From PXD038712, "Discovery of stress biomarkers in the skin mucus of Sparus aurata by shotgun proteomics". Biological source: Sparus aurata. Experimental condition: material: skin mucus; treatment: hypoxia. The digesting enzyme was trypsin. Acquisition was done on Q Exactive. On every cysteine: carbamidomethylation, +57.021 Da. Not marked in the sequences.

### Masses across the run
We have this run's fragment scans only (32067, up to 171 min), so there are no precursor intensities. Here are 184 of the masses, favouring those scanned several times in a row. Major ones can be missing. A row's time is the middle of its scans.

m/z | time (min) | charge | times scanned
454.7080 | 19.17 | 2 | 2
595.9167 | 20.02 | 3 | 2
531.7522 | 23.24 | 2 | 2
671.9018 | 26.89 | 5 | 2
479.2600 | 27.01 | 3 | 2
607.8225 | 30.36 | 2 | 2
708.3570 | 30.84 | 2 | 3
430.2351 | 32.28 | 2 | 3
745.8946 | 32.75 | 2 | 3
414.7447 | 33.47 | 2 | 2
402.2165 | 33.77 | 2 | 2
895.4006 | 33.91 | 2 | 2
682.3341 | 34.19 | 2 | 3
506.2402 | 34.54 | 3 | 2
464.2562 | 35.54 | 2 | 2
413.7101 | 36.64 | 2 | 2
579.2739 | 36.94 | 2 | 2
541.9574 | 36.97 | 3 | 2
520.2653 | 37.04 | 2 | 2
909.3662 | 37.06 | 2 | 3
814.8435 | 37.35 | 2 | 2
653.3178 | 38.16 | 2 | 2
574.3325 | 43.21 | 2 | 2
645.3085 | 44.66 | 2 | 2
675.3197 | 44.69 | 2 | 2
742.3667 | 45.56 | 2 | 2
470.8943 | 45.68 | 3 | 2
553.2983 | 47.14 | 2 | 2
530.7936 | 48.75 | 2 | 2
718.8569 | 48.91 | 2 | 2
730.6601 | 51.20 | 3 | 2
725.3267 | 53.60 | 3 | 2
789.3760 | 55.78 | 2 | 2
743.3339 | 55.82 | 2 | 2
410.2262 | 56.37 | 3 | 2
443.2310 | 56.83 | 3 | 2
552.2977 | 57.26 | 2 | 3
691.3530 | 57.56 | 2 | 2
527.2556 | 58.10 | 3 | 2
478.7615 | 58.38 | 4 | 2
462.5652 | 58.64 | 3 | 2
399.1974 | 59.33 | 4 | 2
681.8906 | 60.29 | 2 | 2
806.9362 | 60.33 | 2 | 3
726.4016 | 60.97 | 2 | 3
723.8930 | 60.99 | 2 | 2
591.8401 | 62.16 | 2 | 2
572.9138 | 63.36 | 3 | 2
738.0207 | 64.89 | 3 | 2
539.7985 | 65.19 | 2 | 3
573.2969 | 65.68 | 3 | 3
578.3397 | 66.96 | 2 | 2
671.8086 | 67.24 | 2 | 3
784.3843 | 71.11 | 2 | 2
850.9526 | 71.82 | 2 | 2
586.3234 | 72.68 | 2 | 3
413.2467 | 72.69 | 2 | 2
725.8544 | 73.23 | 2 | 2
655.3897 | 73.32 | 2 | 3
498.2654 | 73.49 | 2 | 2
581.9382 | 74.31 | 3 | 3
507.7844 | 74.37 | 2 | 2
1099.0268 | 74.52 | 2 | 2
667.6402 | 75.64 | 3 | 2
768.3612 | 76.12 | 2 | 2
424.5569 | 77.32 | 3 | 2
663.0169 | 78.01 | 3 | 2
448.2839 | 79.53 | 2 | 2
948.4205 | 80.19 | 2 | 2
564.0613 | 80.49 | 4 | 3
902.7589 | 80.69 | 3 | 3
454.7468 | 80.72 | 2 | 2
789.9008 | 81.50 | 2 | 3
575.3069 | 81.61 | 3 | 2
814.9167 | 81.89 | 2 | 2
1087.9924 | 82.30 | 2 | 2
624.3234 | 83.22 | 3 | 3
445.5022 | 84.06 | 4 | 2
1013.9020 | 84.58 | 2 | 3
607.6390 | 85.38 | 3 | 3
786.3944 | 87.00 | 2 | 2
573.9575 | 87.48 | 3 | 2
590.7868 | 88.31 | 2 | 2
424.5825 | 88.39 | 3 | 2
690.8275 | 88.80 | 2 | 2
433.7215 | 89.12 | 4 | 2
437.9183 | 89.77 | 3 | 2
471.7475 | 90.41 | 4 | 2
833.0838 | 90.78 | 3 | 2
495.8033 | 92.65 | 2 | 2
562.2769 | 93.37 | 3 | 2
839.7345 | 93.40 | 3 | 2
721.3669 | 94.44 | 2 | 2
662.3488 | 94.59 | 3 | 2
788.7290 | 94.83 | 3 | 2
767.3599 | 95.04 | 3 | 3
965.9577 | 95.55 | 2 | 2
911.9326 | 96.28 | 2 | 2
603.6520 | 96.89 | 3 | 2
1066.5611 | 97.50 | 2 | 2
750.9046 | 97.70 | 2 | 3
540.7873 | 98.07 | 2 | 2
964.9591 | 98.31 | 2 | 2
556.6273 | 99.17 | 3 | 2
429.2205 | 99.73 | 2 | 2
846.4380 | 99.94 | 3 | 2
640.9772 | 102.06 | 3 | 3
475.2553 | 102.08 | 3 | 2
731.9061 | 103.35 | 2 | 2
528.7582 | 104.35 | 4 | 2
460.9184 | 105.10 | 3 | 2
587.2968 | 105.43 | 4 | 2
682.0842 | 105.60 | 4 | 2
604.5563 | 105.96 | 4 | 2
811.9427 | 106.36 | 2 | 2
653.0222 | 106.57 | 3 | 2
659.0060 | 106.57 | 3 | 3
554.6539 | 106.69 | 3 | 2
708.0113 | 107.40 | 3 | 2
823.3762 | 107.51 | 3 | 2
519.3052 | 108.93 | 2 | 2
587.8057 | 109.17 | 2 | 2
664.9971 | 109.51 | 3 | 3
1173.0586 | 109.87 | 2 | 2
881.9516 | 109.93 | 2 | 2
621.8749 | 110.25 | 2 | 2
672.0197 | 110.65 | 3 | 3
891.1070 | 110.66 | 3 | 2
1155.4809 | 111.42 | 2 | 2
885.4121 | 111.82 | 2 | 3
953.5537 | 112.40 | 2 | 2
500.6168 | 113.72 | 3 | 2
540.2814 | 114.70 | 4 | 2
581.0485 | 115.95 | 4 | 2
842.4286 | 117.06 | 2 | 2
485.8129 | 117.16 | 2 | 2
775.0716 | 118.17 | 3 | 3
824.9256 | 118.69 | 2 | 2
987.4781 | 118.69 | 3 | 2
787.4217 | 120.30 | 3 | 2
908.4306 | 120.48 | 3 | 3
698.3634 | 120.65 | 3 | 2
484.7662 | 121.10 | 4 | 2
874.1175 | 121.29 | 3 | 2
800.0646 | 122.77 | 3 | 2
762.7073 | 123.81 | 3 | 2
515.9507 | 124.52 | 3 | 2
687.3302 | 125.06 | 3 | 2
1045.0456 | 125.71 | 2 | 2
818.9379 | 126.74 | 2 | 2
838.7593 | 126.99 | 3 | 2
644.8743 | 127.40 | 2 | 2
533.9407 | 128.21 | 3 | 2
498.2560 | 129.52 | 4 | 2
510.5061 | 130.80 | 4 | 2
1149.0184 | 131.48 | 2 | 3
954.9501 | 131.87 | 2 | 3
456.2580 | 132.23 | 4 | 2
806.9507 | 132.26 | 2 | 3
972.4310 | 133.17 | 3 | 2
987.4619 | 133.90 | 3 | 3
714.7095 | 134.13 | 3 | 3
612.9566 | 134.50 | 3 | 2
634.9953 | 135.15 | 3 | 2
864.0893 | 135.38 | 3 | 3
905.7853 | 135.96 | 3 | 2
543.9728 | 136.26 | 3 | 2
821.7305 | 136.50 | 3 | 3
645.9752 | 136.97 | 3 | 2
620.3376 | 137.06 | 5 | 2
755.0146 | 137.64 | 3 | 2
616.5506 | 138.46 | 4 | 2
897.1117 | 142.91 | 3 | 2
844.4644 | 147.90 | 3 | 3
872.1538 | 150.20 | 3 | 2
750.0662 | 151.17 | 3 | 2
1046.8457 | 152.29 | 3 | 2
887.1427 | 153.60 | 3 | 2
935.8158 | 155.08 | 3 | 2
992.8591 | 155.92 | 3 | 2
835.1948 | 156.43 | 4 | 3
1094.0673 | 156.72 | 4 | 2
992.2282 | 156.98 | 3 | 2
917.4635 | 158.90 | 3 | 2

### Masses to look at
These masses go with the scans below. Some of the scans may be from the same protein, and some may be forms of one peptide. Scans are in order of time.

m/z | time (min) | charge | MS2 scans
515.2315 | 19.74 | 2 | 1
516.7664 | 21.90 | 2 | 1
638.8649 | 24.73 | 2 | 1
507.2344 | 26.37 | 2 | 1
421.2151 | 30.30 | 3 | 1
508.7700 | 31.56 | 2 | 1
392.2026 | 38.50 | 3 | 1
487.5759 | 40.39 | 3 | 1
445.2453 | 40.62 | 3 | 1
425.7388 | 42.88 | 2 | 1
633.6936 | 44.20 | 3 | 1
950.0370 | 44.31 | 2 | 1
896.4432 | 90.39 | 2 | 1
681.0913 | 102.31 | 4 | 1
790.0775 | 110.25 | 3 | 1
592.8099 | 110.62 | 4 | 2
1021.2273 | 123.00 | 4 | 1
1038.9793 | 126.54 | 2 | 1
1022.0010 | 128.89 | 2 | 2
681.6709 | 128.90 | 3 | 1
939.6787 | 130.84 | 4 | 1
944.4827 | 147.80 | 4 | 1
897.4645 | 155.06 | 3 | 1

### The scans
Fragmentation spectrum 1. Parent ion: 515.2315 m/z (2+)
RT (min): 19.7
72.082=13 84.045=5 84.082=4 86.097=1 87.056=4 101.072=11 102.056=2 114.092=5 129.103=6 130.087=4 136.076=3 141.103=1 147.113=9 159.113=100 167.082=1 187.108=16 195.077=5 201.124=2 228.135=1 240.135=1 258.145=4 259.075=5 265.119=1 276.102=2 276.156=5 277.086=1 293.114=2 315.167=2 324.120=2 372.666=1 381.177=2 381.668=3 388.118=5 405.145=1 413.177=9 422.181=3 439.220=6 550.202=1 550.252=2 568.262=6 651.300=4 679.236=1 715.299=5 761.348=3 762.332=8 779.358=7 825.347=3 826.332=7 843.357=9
Peaks accounted for:
ion	m/z
y(1)	147.113
y(2)	276.156
y(3)	439.220
y(4)	568.262
y(5)	715.299
y(6)	843.357
y(6) 2+	422.181
b(2)	187.108
b(3)	315.167
y(1)-H2O	129.103
y(1)-NH3	130.087
y(2)-H2O	258.145
y(4)-H2O	550.252
y(5)-CH4SO	651.300
y(6)-CH4SO	779.358
y(6)-H2O	825.347
y(6)-NH3	826.332
y(6)-H2O 2+	413.177
a(2)	159.113
internal VQ	228.135
internal M[+15.9949]E-H2O	259.075
internal EY-CO	265.119
internal QM[+15.9949]	276.102
internal M[+15.9949]E	277.086
internal EY	293.114
internal QM[+15.9949]E	405.145
immonium V	72.082
immonium E-H2O	84.045
immonium K-NH3	84.082
immonium Q	101.072
immonium E	102.056
immonium Y	136.076
Possible identities:
1) SVQM[+15.9949]EYEK: confident, 99%
Source protein: Envoplakin-like (LOC115575925, A0A671U1Y1)

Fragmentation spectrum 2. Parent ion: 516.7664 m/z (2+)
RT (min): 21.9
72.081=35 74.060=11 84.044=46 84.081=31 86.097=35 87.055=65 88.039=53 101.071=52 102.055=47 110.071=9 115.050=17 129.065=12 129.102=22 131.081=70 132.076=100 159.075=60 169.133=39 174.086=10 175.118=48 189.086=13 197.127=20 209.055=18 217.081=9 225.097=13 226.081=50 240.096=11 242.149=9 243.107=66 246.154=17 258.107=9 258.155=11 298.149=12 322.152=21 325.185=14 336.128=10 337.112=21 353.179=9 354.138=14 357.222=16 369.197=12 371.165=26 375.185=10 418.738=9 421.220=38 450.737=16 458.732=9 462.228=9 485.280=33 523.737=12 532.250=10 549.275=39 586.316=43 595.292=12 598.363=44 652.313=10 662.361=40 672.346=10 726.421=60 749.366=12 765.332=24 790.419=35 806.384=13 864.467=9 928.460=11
Peaks accounted for:
ion	m/z
y(1)	175.118
y(2)	322.152
y(3)	421.220
y(4)	549.275
y(5)	662.361
y(6)	790.419
b(2)	243.107
b(3)	371.165
y(2)-CH4SO	258.155
y(3)-CH4SO	357.222
y(4)-CH4SO	485.280
y(4)-NH3	532.250
y(5)-CH4SO	598.363
y(6)-CH4SO	726.421
b(2)-H2O	225.097
b(2)-NH3	226.081
b(3)-NH3	354.138
a(1)	87.055
immonium V	72.081
immonium Q-NH3	84.044
immonium L/I	86.097
immonium Q	101.071
Possible identities:
1) NQQLQVM[+15.9949]R: confident, 99%
Source protein: Envoplakin-like (LOC115575925, A0A671U1Y1)
Likely interfering peptide: SAEPVQEGPGPEGHR, charge 3, m/z 516.25; its peaks: b(2) 159.075, y(3) 369.197, y(5) 595.292, y(6) 652.313, y(7) 749.366, y(8) 806.384

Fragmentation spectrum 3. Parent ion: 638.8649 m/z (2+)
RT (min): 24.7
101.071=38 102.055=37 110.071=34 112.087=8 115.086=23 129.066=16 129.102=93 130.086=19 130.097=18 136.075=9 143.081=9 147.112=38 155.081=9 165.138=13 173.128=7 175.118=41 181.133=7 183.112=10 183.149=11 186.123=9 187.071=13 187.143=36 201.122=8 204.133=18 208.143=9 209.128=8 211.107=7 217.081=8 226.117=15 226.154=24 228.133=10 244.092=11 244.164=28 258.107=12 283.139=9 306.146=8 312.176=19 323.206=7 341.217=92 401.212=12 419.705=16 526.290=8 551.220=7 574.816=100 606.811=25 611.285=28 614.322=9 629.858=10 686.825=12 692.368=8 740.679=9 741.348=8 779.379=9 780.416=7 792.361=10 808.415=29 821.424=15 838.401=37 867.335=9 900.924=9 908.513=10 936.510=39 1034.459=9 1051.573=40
Peaks accounted for:
ion	m/z
y(1)	147.112
y(2)	244.164
y(3)	341.217
y(11)	1051.573
y(11) 2+	526.290
y(12) 2+	574.816
b(2)	226.154
b(3)	323.206
b(10)	936.510
y(1)-H2O	129.102
y(1)-NH3	130.086
b(2)-H2O	208.143
b(2)-NH3	209.128
a(10)	908.513
prec-H2O 2+	629.858
Possible identities:
1) KPPGPTASSLPPK: confident, 99%
Source protein: Envoplakin-like (LOC115575925, A0A671U1Y1)

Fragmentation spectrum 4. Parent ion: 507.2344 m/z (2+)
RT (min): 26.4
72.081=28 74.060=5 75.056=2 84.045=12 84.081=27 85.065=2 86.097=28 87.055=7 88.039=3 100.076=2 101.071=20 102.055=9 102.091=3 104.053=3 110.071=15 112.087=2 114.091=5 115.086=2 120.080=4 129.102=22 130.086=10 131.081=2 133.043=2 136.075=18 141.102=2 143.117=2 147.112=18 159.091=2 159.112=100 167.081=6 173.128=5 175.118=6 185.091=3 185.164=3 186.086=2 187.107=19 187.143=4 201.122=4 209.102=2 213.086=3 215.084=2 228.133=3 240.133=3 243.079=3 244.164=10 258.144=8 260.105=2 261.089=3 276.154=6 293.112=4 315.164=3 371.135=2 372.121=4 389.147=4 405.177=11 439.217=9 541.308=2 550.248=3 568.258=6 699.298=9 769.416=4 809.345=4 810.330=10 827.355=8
Against scan 1, this peptide measures about 15.99 Da lighter. Shared peaks include that scan's b(2), b(3), y(1), y(2), y(3) and y(4). Moved by the same mass: scan 1's y(5) to 699.298, y(6) to 827.355.
Peaks accounted for:
ion	m/z
y(1)	147.112
y(2)	276.154
y(3)	439.217
y(4)	568.258
y(5)	699.298
y(6)	827.355
b(2)	187.107
b(3)	315.164
y(1)-H2O	129.102
y(1)-NH3	130.086
y(2)-H2O	258.144
y(4)-H2O	550.248
y(6)-H2O	809.345
y(6)-NH3	810.330
y(6)-H2O 2+	405.177
a(2)	159.112
internal VQ	228.133
internal ME-H2O	243.079
internal QM	260.105
internal ME	261.089
internal EY	293.112
internal QME-H2O	371.135
internal QME	389.147
immonium V	72.081
immonium E-H2O	84.045
immonium K-NH3	84.081
immonium Q	101.071
immonium E	102.055
immonium M	104.053
immonium Y	136.075
Possible identities:
1) SVQMEYEK: confident, 99%
Source protein: Envoplakin-like (LOC115575925, A0A671U1Y1)

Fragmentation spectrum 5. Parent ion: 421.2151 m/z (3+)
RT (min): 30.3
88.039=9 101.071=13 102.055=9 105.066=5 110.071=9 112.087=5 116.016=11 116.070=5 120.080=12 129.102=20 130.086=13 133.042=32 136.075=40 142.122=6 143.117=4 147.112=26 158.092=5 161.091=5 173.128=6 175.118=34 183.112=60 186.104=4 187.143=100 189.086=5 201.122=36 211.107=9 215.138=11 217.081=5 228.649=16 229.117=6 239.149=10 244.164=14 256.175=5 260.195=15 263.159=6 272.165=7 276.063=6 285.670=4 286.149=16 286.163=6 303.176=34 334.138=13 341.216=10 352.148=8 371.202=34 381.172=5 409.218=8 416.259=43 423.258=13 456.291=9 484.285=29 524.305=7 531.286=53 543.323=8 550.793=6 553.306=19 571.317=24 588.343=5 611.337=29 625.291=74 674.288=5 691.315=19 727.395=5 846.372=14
Peaks accounted for:
ion	m/z
y(1)	175.118
y(2)	303.176
y(3)	416.259
y(4)	531.286
y(5)	691.315
b(2)	256.175
b(3)	371.202
b(3) 2+	186.104
b(4)	484.285
b(5)	571.317
b(5) 2+	286.163
b(7)	846.372
y(1)-NH3	158.092
y(2)-NH3	286.149
y(5)-NH3	674.288
b(2)-NH3	239.149
b(2)-NH3 2+	120.080
b(5)-H2O	553.306
a(4)	456.291
a(5)	543.323
immonium D	88.039
immonium Q	101.071
immonium R-NH3	112.087
immonium C(cam)	133.042
Possible identities:
1) VRDLSCDLQR: confident, 99%
Source protein: Envoplakin-like (LOC115575925, A0A671U1Y1)

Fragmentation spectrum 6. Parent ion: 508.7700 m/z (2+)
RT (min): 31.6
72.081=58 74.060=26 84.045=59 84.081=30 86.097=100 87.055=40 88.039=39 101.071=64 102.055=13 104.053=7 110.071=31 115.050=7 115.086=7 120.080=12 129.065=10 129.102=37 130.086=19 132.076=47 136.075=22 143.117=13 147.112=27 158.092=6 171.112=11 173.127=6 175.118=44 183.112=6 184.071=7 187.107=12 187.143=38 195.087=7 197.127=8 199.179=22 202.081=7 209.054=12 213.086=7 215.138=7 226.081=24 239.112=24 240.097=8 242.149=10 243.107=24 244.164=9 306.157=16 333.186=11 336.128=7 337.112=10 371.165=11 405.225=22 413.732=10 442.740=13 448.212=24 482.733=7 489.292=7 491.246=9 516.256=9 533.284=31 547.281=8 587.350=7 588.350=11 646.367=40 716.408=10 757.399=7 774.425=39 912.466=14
Relative to scan 2, this peptide measures about 15.99 Da lighter. Recurring here: scan 2's b(2), b(3) and y(1). Shifted by that mass: scan 2's y(2) to 306.157, y(3) to 405.225, y(4) to 533.284, y(5) to 646.367, y(6) to 774.425.
Peaks accounted for:
ion	m/z
y(1)	175.118
y(2)	306.157
y(3)	405.225
y(4)	533.284
y(5)	646.367
y(6)	774.425
b(2)	243.107
b(3)	371.165
y(1)-NH3	158.092
y(4)-NH3	516.256
y(6)-NH3	757.399
b(2)-NH3	226.081
a(1)	87.055
immonium V	72.081
immonium Q-NH3	84.045
immonium L/I	86.097
immonium Q	101.071
immonium M	104.053
Possible identities:
1) NQQLQVMR: confident, 99%
Source protein: Envoplakin-like (LOC115575925, A0A671U1Y1)

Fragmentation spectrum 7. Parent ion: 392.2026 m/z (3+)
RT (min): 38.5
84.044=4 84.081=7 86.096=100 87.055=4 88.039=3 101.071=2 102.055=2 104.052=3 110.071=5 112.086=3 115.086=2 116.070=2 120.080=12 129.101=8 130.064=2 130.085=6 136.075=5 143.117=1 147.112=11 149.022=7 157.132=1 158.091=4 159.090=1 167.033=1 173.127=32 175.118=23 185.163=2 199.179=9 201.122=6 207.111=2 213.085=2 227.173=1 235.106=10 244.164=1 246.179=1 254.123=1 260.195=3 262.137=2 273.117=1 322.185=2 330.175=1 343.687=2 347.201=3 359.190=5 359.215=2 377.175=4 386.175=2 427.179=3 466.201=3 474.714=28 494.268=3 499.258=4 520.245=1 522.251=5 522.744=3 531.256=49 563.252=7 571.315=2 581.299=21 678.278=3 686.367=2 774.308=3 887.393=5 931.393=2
Peaks accounted for:
ion	m/z
y(1)	175.118
y(3)	377.175
y(4)	563.252
y(5)	678.278
y(7) 2+	474.714
y(8) 2+	531.256
b(2)	227.173
y(1)-NH3	158.091
y(2)-NH3	273.117
y(7)-NH3	931.393
y(7)-NH3 2+	466.201
y(8)-H2O 2+	522.251
y(8)-NH3 2+	522.744
a(2)	199.179
internal NRD	386.175
internal LNRD	499.258
immonium L/I	86.096
immonium N	87.055
immonium D	88.039
immonium R-NH3	112.086
immonium W	159.090
Possible identities:
1) ILNRDWSDR: confident, 99%
Source protein: Envoplakin-like (LOC115575925, A0A671U1Y1)

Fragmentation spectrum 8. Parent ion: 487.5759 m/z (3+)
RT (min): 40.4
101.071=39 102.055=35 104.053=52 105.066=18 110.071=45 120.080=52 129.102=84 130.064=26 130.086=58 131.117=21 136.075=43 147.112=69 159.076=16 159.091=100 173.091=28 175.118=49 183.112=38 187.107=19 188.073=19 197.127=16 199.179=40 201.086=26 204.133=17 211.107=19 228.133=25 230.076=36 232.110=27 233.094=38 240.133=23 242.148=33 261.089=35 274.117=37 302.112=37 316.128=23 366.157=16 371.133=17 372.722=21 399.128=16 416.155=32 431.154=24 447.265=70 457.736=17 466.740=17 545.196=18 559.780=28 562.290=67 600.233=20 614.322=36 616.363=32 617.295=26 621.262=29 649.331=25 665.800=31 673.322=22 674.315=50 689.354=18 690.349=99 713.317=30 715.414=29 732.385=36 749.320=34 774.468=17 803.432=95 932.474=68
Peaks accounted for:
ion	m/z
y(1)	147.112
y(2)	204.133
y(4)	447.265
y(5)	562.290
y(6)	690.349
y(7)	803.432
y(8)	932.474
y(8) 2+	466.740
y(9) 2+	559.780
y(10) 2+	617.295
y(11) 2+	674.315
b(2)	228.133
y(1)-H2O	129.102
y(1)-NH3	130.086
y(2)-NH3	187.107
y(6)-NH3	673.322
y(8)-H2O 2+	457.736
y(11)-NH3 2+	665.800
b(2)-NH3	211.107
internal NDW	416.155
internal DWE	431.154
internal NDWE	545.196
immonium Q	101.071
immonium E	102.055
immonium W	159.091
Possible identities:
1) INDWELQDSRGK: confident, 99%
Source protein: Envoplakin-like (LOC115575925, A0A671U1Y1)

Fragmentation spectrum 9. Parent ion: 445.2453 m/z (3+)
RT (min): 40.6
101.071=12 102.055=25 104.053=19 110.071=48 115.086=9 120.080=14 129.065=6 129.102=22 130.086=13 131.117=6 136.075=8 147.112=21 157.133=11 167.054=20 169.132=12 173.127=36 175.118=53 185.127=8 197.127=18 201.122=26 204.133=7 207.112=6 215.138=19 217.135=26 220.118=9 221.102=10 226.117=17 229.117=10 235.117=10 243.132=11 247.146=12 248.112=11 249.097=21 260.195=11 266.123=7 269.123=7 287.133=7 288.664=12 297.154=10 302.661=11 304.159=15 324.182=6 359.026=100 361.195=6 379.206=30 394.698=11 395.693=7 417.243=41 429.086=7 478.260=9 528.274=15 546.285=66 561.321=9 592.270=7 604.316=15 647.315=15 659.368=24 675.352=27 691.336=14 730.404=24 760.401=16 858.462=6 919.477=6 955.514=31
Peaks accounted for:
ion	m/z
y(1)	175.118
y(2)	304.159
y(3)	417.243
y(4)	546.285
y(5)	659.368
y(6)	730.404
y(7)	858.462
y(8)	955.514
y(8) 2+	478.260
b(3)	379.206
b(5)	604.316
b(5) 2+	302.661
b(6)	675.352
y(2)-NH3	287.133
y(4)-H2O	528.274
b(3)-H2O	361.195
internal PQA	297.154
immonium Q	101.071
immonium E	102.055
immonium H	110.071
Possible identities:
1) LQHPQALEIER: confident, 99%
Source protein: Envoplakin-like (LOC115575925, A0A671U1Y1)

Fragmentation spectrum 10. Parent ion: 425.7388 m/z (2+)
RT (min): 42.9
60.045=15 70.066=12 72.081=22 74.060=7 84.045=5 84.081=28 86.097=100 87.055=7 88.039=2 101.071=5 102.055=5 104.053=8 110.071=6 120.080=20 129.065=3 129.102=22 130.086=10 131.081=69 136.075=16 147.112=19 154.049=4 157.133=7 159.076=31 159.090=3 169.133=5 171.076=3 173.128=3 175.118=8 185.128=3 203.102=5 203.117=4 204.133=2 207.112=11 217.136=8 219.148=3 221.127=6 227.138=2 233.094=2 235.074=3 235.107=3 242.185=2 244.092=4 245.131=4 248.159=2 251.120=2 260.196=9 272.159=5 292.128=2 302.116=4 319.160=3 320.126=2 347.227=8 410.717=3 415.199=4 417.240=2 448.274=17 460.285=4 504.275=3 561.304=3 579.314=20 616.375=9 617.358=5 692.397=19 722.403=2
Peaks accounted for:
ion	m/z
y(1)	147.112
y(2)	260.196
y(3)	347.227
y(4)	448.274
y(5)	579.314
y(6)	692.397
b(2)	159.076
b(3)	272.159
y(1)-H2O	129.102
y(1)-NH3	130.086
y(2)-H2O	242.185
y(5)-H2O	561.304
a(1)	60.045
a(2)	131.081
internal AL-CO	157.133
internal AL	185.128
internal LM-CO	217.136
internal MT	233.094
internal LM	245.131
internal MTS-H2O	302.116
internal MTS	320.126
immonium T	74.060
immonium K-NH3	84.081
immonium L/I	86.097
immonium M	104.053
Possible identities:
1) SALMTSLK: confident, 99%
Source protein: Envoplakin-like (LOC115575925, A0A671U1Y1)

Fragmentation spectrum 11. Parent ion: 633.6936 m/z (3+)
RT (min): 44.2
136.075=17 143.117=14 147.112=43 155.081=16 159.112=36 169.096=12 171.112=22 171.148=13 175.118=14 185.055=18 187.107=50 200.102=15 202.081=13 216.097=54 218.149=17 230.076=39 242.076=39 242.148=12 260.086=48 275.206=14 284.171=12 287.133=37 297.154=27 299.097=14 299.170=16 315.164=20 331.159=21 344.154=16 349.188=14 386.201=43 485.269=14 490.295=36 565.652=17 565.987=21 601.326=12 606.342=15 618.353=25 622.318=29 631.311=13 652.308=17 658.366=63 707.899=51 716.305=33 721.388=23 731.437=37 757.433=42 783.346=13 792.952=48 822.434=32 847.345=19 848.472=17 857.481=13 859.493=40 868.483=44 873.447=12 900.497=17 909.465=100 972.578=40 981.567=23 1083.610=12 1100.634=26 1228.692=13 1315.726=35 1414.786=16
Peaks accounted for:
ion	m/z
y(1)	147.112
y(2)	275.206
y(4)	490.295
y(5)	618.353
y(6)	731.437
y(7)	859.493
y(8)	972.578
y(9)	1100.634
y(10)	1228.692
y(11)	1315.726
y(11) 2+	658.366
y(12)	1414.786
y(12) 2+	707.899
y(13) 2+	757.433
y(14) 2+	792.952
y(16) 2+	900.497
b(2)	187.107
b(3)	315.164
b(4)	386.201
b(5)	485.269
y(5)-NH3	601.326
y(9)-NH3	1083.610
y(10)-NH3 2+	606.342
y(15)-NH3 2+	848.472
b(2)-H2O	169.096
b(3)-H2O	297.154
b(9)-H2O	909.465
a(2)	159.112
internal AV-CO	143.117
internal AV	171.112
internal QA	200.102
internal SQ	216.097
internal QL	242.148
internal SQA	287.133
internal QAV	299.170
internal SQQ	344.154
Possible identities:
1) VSQAVVSQQLQLQSQKK: confident, 99%
Source protein: Envoplakin-like (LOC115575925, A0A671U1Y1)

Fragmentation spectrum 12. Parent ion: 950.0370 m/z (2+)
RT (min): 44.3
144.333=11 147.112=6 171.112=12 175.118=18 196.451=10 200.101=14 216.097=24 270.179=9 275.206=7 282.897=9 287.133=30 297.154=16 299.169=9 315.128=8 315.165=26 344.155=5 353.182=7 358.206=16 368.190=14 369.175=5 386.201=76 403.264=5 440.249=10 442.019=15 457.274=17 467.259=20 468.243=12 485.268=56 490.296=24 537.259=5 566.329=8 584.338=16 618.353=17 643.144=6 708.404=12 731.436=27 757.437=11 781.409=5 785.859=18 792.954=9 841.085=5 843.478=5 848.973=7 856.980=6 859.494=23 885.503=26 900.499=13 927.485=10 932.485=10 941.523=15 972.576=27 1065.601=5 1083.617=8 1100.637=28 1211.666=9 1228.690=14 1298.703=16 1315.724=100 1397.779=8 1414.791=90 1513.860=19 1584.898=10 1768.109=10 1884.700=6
The same neutral mass as scan 11, at another charge and at about the same time. Shared peaks include that scan's y(8), y(9), y(10), y(11), y(12), y(13) 2+, y(14) 2+ and y(16) 2+.
Peaks accounted for:
ion	m/z
y(1)	147.112
y(2)	275.206
y(3)	403.264
y(4)	490.296
y(5)	618.353
y(6)	731.436
y(7)	859.494
y(8)	972.576
y(9)	1100.637
y(10)	1228.690
y(11)	1315.724
y(12)	1414.791
y(13)	1513.860
y(13) 2+	757.437
y(14)	1584.898
y(14) 2+	792.954
y(15) 2+	856.980
y(16) 2+	900.499
b(3)	315.165
b(4)	386.201
b(5)	485.268
b(6)	584.338
b(9)	927.485
y(9)-NH3	1083.617
y(10)-NH3	1211.666
y(11)-NH3	1298.703
y(12)-NH3	1397.779
b(3)-H2O	297.154
b(4)-H2O	368.190
b(4)-NH3	369.175
b(5)-H2O	467.259
b(5)-NH3	468.243
b(6)-H2O	566.329
b(8)-H2O	781.409
a(4)	358.206
a(5)	457.274
prec-NH3 2+	941.523
internal AV	171.112
internal QA	200.101
internal SQ	216.097
internal AVV	270.179
internal SQA	287.133
internal QAV	299.169
internal SQQ	344.155
Possible identities:
1) VSQAVVSQQLQLQSQKK: confident, 99%
Source protein: Envoplakin-like (LOC115575925, A0A671U1Y1)

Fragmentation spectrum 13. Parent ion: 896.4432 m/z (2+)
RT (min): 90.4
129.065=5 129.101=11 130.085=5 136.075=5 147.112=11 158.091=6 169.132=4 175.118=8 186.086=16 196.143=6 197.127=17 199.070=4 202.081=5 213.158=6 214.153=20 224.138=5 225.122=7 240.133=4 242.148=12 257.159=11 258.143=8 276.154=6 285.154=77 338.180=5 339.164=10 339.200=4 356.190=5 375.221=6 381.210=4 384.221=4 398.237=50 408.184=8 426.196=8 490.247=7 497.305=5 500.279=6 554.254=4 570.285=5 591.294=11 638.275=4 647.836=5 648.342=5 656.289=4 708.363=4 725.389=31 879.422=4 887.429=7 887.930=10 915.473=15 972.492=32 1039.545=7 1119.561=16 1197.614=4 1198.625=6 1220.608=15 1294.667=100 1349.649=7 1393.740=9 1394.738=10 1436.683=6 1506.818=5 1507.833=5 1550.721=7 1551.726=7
Peaks accounted for:
ion	m/z
y(1)	147.112
y(2)	276.154
y(3)	375.221
y(4)	490.247
y(5)	591.294
y(8)	915.473
y(9)	972.492
y(10)	1119.561
y(11)	1220.608
y(12)	1349.649
y(13)	1436.683
y(14)	1550.721
b(2)	242.148
b(3)	356.190
y(1)-H2O	129.101
y(1)-NH3	130.085
y(2)-H2O	258.143
b(2)-H2O	224.138
b(2)-NH3	225.122
b(3)-H2O	338.180
b(3)-NH3	339.164
b(4)-NH3	426.196
b(5)-H2O	554.254
b(6)-NH3	656.289
a(2)	214.153
prec-H2O 2+	887.429
prec-NH3 2+	887.930
y(14) isotope	1551.726
Possible identities:
1) QLNSETFGPNLTDVEK: confident, 99%
Source protein: Envoplakin-like (LOC115575925, A0A671U1Y1)

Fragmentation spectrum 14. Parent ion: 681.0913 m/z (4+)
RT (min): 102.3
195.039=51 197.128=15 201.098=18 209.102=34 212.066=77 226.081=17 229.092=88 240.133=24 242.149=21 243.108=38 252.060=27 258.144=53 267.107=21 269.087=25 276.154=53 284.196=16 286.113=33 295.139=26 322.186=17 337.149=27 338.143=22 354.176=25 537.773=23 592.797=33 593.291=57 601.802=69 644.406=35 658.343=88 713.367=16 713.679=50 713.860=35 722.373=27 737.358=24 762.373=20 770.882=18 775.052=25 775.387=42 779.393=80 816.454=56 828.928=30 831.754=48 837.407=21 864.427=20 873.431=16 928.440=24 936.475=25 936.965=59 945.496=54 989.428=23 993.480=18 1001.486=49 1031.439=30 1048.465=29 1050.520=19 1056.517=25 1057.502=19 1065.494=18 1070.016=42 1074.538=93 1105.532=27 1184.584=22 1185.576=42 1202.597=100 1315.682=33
Peaks accounted for:
ion	m/z
y(2)	276.154
y(5)	644.406
y(7)	816.454
y(8)	945.496
y(9)	1074.538
y(9) 2+	537.773
y(10)	1202.597
y(10) 2+	601.802
y(11)	1315.682
y(11) 2+	658.343
y(12) 2+	722.373
y(13) 2+	779.393
y(14) 2+	828.928
y(16) 2+	936.965
y(17) 2+	1001.486
y(18) 2+	1070.016
y(18) 3+	713.679
y(19) 2+	1105.532
y(19) 3+	737.358
y(20) 3+	775.052
y(22) 3+	831.754
b(2)	229.092
b(3)	286.113
b(10)	1065.494
y(2)-H2O	258.144
y(9)-NH3	1057.502
y(10)-H2O	1184.584
y(10)-NH3	1185.576
y(10)-H2O 2+	592.797
y(10)-NH3 2+	593.291
y(12)-H2O 2+	713.367
y(12)-NH3 2+	713.860
y(13)-NH3 2+	770.882
b(2)-NH3	212.066
b(3)-NH3	269.087
b(10)-NH3	1048.465
a(2)	201.098
internal AH	209.102
internal QL	242.149
internal NQ	243.108
internal HE	267.107
internal GLL	284.196
internal LAH	322.186
internal AHE	338.143
y(20) 3+ isotope	775.387
Possible identities:
1) NNGLLAHESEVNQLQEEGDRLVEK: confident, 99%
Source protein: Envoplakin-like (LOC115575925, A0A671U1Y1)

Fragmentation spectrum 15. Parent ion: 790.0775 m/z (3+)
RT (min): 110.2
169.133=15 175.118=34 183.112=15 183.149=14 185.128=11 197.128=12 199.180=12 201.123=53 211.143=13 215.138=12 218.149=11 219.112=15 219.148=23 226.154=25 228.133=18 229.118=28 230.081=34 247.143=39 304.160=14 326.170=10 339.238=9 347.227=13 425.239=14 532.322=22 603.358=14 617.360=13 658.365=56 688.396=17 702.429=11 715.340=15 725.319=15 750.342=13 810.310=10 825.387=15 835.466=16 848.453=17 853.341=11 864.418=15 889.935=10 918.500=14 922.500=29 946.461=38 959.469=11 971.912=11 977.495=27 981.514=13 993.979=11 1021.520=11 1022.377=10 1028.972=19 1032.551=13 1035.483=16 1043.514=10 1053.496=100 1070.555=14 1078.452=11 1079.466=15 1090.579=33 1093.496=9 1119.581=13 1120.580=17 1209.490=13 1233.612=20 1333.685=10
Peaks accounted for:
ion	m/z
y(3)	347.227
y(7)	848.453
y(8)	977.495
y(9)	1090.579
y(11) 2+	658.365
y(17) 2+	1070.555
b(2)	229.118
b(8)	1053.496
b(8)-H2O	1035.483
a(2)	201.123
internal PKL	339.238
Possible identities:
1) EVVQYYRDPKLEMELQSLK: probable, 90%
Source protein: Envoplakin-like (LOC115575925, A0A671U1Y1)

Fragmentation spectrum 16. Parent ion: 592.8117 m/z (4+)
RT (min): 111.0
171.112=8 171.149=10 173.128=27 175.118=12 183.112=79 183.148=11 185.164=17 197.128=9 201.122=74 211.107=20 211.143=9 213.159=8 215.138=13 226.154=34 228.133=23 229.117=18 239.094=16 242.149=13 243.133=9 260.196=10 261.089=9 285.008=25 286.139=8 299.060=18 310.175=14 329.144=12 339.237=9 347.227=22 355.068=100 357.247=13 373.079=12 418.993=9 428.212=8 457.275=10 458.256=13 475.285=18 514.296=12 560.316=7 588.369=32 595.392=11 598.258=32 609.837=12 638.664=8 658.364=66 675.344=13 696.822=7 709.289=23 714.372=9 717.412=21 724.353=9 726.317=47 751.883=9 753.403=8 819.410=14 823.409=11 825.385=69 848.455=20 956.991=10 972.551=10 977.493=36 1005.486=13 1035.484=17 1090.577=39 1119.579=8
The same neutral mass as scan 15, in a different charge state. The peaks in common include that scan's b(2), y(3), y(7), y(8), y(9) and y(11) 2+.
Peaks accounted for:
ion	m/z
y(2)	260.196
y(3)	347.227
y(4)	475.285
y(5)	588.369
y(6)	717.412
y(7)	848.455
y(8)	977.493
y(9)	1090.577
y(10) 2+	609.837
y(11) 2+	658.364
y(15) 2+	956.991
b(2)	229.117
y(4)-H2O	457.275
y(4)-NH3	458.256
b(2)-H2O	211.107
b(3)-H2O	310.175
b(8)-H2O	1035.484
b(12)-H2O 2+	751.883
a(2)	201.122
internal PKL	339.237
internal YYRD	598.258
Possible identities:
1) EVVQYYRDPKLEMELQSLK: confident, 99%
Source protein: Envoplakin-like (LOC115575925, A0A671U1Y1)

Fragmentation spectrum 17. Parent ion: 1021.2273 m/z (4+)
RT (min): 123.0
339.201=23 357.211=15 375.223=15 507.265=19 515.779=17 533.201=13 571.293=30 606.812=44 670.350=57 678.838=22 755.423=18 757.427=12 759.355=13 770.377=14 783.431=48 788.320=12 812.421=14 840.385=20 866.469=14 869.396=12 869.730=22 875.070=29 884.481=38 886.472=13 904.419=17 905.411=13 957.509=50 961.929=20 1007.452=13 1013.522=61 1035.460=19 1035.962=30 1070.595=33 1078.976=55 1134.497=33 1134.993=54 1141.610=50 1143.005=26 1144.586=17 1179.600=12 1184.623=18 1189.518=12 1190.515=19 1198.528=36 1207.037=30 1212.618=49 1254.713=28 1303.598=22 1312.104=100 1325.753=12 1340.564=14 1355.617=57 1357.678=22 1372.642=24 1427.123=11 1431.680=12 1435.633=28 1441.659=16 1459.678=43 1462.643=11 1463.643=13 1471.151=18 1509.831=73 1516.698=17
Peaks accounted for:
ion	m/z
y(3)	375.223
y(9)	1144.586
y(11) 2+	678.838
y(12)	1516.698
y(13) 2+	840.385
y(15) 2+	961.929
y(16) 2+	1035.460
y(17) 2+	1078.976
y(18) 2+	1143.005
y(19) 2+	1207.037
y(21) 2+	1312.104
y(21) 3+	875.070
y(22) 2+	1355.617
y(23) 2+	1435.633
y(24) 2+	1471.151
b(6)	670.350
b(7)	783.431
b(8)	884.481
b(9)	1013.522
b(9) 2+	507.265
b(10) 2+	571.293
b(11)	1212.618
b(11) 2+	606.812
b(12)	1372.642
b(13)	1459.678
y(3)-H2O	357.211
y(18)-NH3 2+	1134.497
y(19)-NH3 2+	1198.528
y(21)-NH3 2+	1303.598
y(23)-NH3 2+	1427.123
y(24)-NH3 2+	1462.643
b(8)-H2O	866.469
b(13)-H2O	1441.659
a(11)	1184.623
a(13)	1431.680
internal PLQ	339.201
y(16) 2+ isotope	1035.962
y(18)-NH3 2+ isotope	1134.993
Possible identities:
1) LGRDLDLTEQACSPLQQSFNEYCPDIQRQEDEVK: confident, 99%
Source protein: Envoplakin-like (LOC115575925, A0A671U1Y1)

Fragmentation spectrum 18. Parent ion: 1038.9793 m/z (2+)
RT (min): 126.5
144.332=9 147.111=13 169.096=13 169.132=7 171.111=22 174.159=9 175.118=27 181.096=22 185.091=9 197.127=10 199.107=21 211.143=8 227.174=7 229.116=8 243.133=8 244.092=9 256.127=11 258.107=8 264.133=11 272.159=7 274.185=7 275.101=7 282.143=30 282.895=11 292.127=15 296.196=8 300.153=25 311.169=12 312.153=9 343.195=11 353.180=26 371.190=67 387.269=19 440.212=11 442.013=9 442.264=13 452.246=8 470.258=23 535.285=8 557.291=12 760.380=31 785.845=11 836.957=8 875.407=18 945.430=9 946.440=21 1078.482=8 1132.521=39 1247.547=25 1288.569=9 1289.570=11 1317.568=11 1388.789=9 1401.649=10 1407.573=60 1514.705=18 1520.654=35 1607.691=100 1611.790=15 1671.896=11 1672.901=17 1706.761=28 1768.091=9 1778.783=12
Peaks accounted for:
ion	m/z
y(1)	175.118
y(2)	274.185
y(3)	387.269
y(6)	760.380
y(7)	875.407
y(8)	946.440
y(9)	1132.521
y(10)	1247.547
y(11)	1407.573
y(12)	1520.654
y(13)	1607.691
y(14)	1706.761
b(2)	199.107
b(3)	300.153
b(4)	371.190
b(5)	470.258
b(6)	557.291
b(9)	945.430
b(12)	1317.568
b(2)-H2O	181.096
b(3)-H2O	282.143
b(4)-H2O	353.180
b(5)-H2O	452.246
a(2)	171.111
a(3)	272.159
a(4)	343.195
a(5)	442.264
a(12)	1289.570
internal DI	229.116
Possible identities:
1) PTTAVSLCDWADEEDIVR: confident, 99%
Source protein: Envoplakin-like (LOC115575925, A0A671U1Y1)

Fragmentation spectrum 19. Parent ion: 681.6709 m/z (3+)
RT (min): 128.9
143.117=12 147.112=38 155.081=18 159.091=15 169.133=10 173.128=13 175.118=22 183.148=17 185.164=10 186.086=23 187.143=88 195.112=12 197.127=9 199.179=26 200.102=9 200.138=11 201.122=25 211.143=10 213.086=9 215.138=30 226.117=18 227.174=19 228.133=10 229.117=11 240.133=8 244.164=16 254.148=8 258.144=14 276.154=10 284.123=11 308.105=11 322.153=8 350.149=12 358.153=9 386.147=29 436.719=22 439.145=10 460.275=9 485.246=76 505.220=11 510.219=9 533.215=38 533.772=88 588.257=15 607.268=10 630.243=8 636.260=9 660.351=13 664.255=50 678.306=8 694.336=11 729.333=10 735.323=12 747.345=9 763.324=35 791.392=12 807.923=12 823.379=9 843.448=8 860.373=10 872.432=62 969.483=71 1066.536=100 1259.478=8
Peaks accounted for:
ion	m/z
y(1)	147.112
y(2)	276.154
y(4)	460.275
y(6)	660.351
y(8)	872.432
y(8) 2+	436.719
y(9)	969.483
y(9) 2+	485.246
y(10)	1066.536
y(10) 2+	533.772
b(2)	215.138
b(7)	747.345
y(2)-H2O	258.144
b(2)-H2O	197.127
b(7)-H2O	729.333
b(8)-H2O	860.373
a(2)	187.143
internal PG	155.081
internal LP-CO	183.148
internal PP	195.112
internal LP	211.143
internal PD	213.086
internal PGA	226.117
internal PDA	284.123
internal CF	308.105
internal PGAC	386.147
internal CFM	439.145
internal PPDAE	510.219
internal PGACF	533.215
internal PPPDAE	607.268
internal PGACFM	664.255
Possible identities:
1) TLPGACFMVPPPDAEALEK: confident, 99%
Source protein: Envoplakin-like (LOC115575925, A0A671U1Y1)

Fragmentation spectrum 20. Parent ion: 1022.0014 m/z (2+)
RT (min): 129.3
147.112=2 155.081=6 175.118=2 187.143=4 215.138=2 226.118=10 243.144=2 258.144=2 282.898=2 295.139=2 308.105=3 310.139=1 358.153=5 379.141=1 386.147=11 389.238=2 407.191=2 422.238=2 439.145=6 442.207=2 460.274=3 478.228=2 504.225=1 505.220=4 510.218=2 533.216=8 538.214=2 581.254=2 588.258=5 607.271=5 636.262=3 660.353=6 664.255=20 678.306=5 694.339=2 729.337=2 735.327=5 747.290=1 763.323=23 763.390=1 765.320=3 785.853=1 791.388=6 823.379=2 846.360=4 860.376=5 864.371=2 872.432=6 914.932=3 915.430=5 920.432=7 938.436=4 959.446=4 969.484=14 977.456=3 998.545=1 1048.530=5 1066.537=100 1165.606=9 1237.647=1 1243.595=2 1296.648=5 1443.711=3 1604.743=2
The same neutral mass as scan 19, in a different charge state and at about the same time. The peaks in common include scan 19's b(2), y(1), y(4), y(6), y(8), y(9) and y(10).
Peaks accounted for:
ion	m/z
y(1)	147.112
y(3)	389.238
y(4)	460.274
y(6)	660.353
y(8)	872.432
y(9)	969.484
y(10)	1066.537
y(11)	1165.606
y(12)	1296.648
y(13)	1443.711
y(17) 2+	914.932
b(2)	215.138
b(9)	977.456
y(2)-H2O	258.144
y(10)-H2O	1048.530
b(5)-H2O	422.238
b(7)-H2O	729.337
b(8)-H2O	860.376
b(9)-H2O	959.446
a(2)	187.143
internal PG	155.081
internal PGA	226.118
internal CF	308.105
internal PPD	310.139
internal ACF	379.141
internal PGAC	386.147
internal PPPD	407.191
internal CFM	439.145
internal PPPDA	478.228
internal PPDAE	510.218
internal PGACF	533.216
internal CFMV	538.214
internal PPDAEA	581.254
internal PPPDAE	607.271
internal PGACFM	664.255
y(17) 2+ isotope	915.430
Possible identities:
1) TLPGACFMVPPPDAEALEK: confident, 99%
Source protein: Envoplakin-like (LOC115575925, A0A671U1Y1)

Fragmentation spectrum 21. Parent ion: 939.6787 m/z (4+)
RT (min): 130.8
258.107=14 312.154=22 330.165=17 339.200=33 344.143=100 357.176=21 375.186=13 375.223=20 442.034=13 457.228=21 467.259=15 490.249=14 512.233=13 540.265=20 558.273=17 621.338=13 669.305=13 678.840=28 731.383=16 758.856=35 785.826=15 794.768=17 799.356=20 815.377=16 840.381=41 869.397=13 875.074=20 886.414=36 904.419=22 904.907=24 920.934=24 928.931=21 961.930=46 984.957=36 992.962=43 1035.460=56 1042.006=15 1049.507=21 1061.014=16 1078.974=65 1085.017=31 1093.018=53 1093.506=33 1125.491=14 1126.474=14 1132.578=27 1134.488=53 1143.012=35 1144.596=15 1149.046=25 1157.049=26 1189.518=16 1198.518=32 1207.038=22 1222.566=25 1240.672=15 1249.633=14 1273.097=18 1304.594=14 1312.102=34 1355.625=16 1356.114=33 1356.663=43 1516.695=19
Against scan 17, the neutral mass is about 326.19 Da lighter. Shared peaks include scan 17's y(15) 2+, y(16) 2+, y(17) 2+, y(18) 2+, y(19) 2+, y(21) 2+, y(21) 3+ and y(22) 2+. Moved by the same mass: scan 17's b(7) to 457.228 (b(4) here), b(8) to 558.273 (b(5) here), b(11) to 886.414 (b(8) here).
Peaks accounted for:
ion	m/z
y(3)	375.223
y(4)	490.249
y(9)	1144.596
y(11)	1356.663
y(11) 2+	678.840
y(12)	1516.695
y(12) 2+	758.856
y(13) 2+	840.381
y(14) 2+	904.907
y(15) 2+	961.930
y(16) 2+	1035.460
y(17) 2+	1078.974
y(18) 2+	1143.012
y(19) 2+	1207.038
y(21) 2+	1312.102
y(21) 3+	875.074
y(22) 2+	1355.625
b(3)	344.143
b(4)	457.228
b(5)	558.273
b(7)	815.377
b(8)	886.414
y(18)-NH3 2+	1134.488
y(19)-NH3 2+	1198.518
b(5)-H2O	540.265
b(6)-H2O	669.305
b(8)-NH3	869.397
internal EQ	258.107
internal DLT-H2O	312.154
internal DLT	330.165
internal PLQ	339.200
internal DIQ	357.176
internal PLQQ	467.259
Possible identities:
1) DLDLTEQACSPLQQSFNEYCPDIQRQEDEVK: confident, 99%
Source protein: Envoplakin-like (LOC115575925, A0A671U1Y1)

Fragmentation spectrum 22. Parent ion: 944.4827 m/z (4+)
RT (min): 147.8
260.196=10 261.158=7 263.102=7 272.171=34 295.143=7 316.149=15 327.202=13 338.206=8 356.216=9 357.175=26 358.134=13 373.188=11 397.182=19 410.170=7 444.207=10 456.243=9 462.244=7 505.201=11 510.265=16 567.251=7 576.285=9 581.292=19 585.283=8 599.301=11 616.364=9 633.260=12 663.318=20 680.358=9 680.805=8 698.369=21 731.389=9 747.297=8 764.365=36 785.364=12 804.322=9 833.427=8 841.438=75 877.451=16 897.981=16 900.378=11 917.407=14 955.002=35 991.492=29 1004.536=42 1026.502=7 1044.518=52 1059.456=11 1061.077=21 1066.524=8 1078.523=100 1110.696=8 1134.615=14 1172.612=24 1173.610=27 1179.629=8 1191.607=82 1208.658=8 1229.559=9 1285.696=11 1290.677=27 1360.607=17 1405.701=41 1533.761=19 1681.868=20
Peaks accounted for:
ion	m/z
y(2)	260.196
y(5)	616.364
y(6)	731.389
y(9)	1044.518
y(10)	1172.612
y(11)	1285.696
y(15)	1681.868
y(15) 2+	841.438
y(16) 2+	897.981
y(17) 2+	955.002
y(18) 2+	1004.536
y(19) 2+	1061.077
y(20) 2+	1134.615
b(3)	358.134
b(4)	505.201
b(5)	633.260
b(6)	747.297
b(7)	804.322
b(8)	917.407
b(12)	1360.607
y(9)-H2O	1026.502
b(8)-NH3	900.378
b(25)-H2O 2+	1405.701
internal SLD	316.149
internal LVN	327.202
internal VEQ	357.175
internal PNNA	397.182
internal DFF	410.170
internal QSLD	444.207
internal PNNAI	510.265
y(10) isotope	1173.610
Possible identities:
1) NQDFQNGLQSLDFFLVNLPNNAIKPTDDVEQIK: confident, 99%
Source protein: Envoplakin-like (LOC115575925, A0A671U1Y1)

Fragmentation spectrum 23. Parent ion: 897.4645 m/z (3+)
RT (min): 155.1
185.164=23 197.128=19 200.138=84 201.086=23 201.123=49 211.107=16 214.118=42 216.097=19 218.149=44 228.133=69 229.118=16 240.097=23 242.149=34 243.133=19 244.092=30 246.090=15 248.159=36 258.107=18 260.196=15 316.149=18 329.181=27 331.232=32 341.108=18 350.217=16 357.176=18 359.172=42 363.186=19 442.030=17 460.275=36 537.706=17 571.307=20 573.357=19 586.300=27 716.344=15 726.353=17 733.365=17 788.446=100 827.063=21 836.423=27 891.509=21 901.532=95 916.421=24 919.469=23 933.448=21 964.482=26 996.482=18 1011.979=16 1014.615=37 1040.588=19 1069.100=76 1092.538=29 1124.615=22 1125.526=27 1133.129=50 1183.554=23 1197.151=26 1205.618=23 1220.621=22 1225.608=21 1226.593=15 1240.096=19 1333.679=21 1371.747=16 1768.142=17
Peaks accounted for:
ion	m/z
y(2)	218.149
y(3)	331.232
y(4)	460.275
y(5)	573.357
y(7)	788.446
y(8)	901.532
y(9)	1014.615
y(12)	1371.747
b(2)	228.133
b(3)	359.172
b(5)	586.300
b(6)	733.365
b(8)	933.448
y(2)-NH3	201.123
b(2)-NH3	211.107
b(6)-NH3	716.344
b(8)-NH3	916.421
a(2)	200.138
internal AE	201.086
internal SQ	216.097
internal EV	229.118
internal QL	242.149
internal LE	243.133
internal EN	244.092
internal MN	246.090
internal EVS	316.149
internal LSQ	329.181
internal DQL	357.176
Possible identities:
1) NLMNLFAEVSAENDQLLSQLEIAK: confident, 99%
Source protein: Envoplakin-like (LOC115575925, A0A671U1Y1)

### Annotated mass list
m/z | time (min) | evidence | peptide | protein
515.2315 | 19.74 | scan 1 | SVQM[+15.9949]EYEK | Envoplakin-like (A0A671U1Y1)
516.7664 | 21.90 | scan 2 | NQQLQVM[+15.9949]R | Envoplakin-like (A0A671U1Y1)
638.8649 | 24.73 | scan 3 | KPPGPTASSLPPK | Envoplakin-like (A0A671U1Y1)
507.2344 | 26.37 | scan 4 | SVQMEYEK | Envoplakin-like (A0A671U1Y1)
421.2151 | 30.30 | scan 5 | VRDLSCDLQR | Envoplakin-like (A0A671U1Y1)
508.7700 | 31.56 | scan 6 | NQQLQVMR | Envoplakin-like (A0A671U1Y1)
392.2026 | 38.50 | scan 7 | ILNRDWSDR | Envoplakin-like (A0A671U1Y1)
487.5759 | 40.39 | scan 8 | INDWELQDSRGK | Envoplakin-like (A0A671U1Y1)
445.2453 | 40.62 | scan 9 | LQHPQALEIER | Envoplakin-like (A0A671U1Y1)
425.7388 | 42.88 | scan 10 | SALMTSLK | Envoplakin-like (A0A671U1Y1)
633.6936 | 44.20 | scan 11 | VSQAVVSQQLQLQSQKK | Envoplakin-like (A0A671U1Y1)
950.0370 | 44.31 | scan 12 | VSQAVVSQQLQLQSQKK | Envoplakin-like (A0A671U1Y1)
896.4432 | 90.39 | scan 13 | QLNSETFGPNLTDVEK | Envoplakin-like (A0A671U1Y1)
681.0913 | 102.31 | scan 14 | NNGLLAHESEVNQLQEEGDRLVEK | Envoplakin-like (A0A671U1Y1)
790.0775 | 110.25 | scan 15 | EVVQYYRDPKLEMELQSLK | Envoplakin-like (A0A671U1Y1)
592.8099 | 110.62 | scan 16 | EVVQYYRDPKLEMELQSLK | Envoplakin-like (A0A671U1Y1)
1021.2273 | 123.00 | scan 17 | LGRDLDLTEQACSPLQQSFNEYCPDIQRQEDEVK | Envoplakin-like (A0A671U1Y1)
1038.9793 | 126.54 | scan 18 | PTTAVSLCDWADEEDIVR | Envoplakin-like (A0A671U1Y1)
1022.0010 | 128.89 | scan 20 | TLPGACFMVPPPDAEALEK | Envoplakin-like (A0A671U1Y1)
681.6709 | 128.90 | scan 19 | TLPGACFMVPPPDAEALEK | Envoplakin-like (A0A671U1Y1)
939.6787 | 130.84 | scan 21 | DLDLTEQACSPLQQSFNEYCPDIQRQEDEVK | Envoplakin-like (A0A671U1Y1)
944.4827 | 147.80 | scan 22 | NQDFQNGLQSLDFFLVNLPNNAIKPTDDVEQIK | Envoplakin-like (A0A671U1Y1)
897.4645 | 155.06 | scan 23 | NLMNLFAEVSAENDQLLSQLEIAK | Envoplakin-like (A0A671U1Y1)

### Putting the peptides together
- Scans 1, 2, 3, 4, 5, 6, 7, 8, 9, 10, 11, 12, 13, 14, 15, 16, 17, 18, 19, 20, 21, 22 and 23: 18 peptides of Envoplakin-like (LOC115575925, A0A671U1Y1). These scans cover residues 86-96, 140-155, 230-238, 244-251, 254-277, 391-408, 421-432, 435-453, 469-476, 573-585, 648-655, 668-701, 728-760, 783-792, 843-866, 876-892 and 941-959 of its 2057 residues.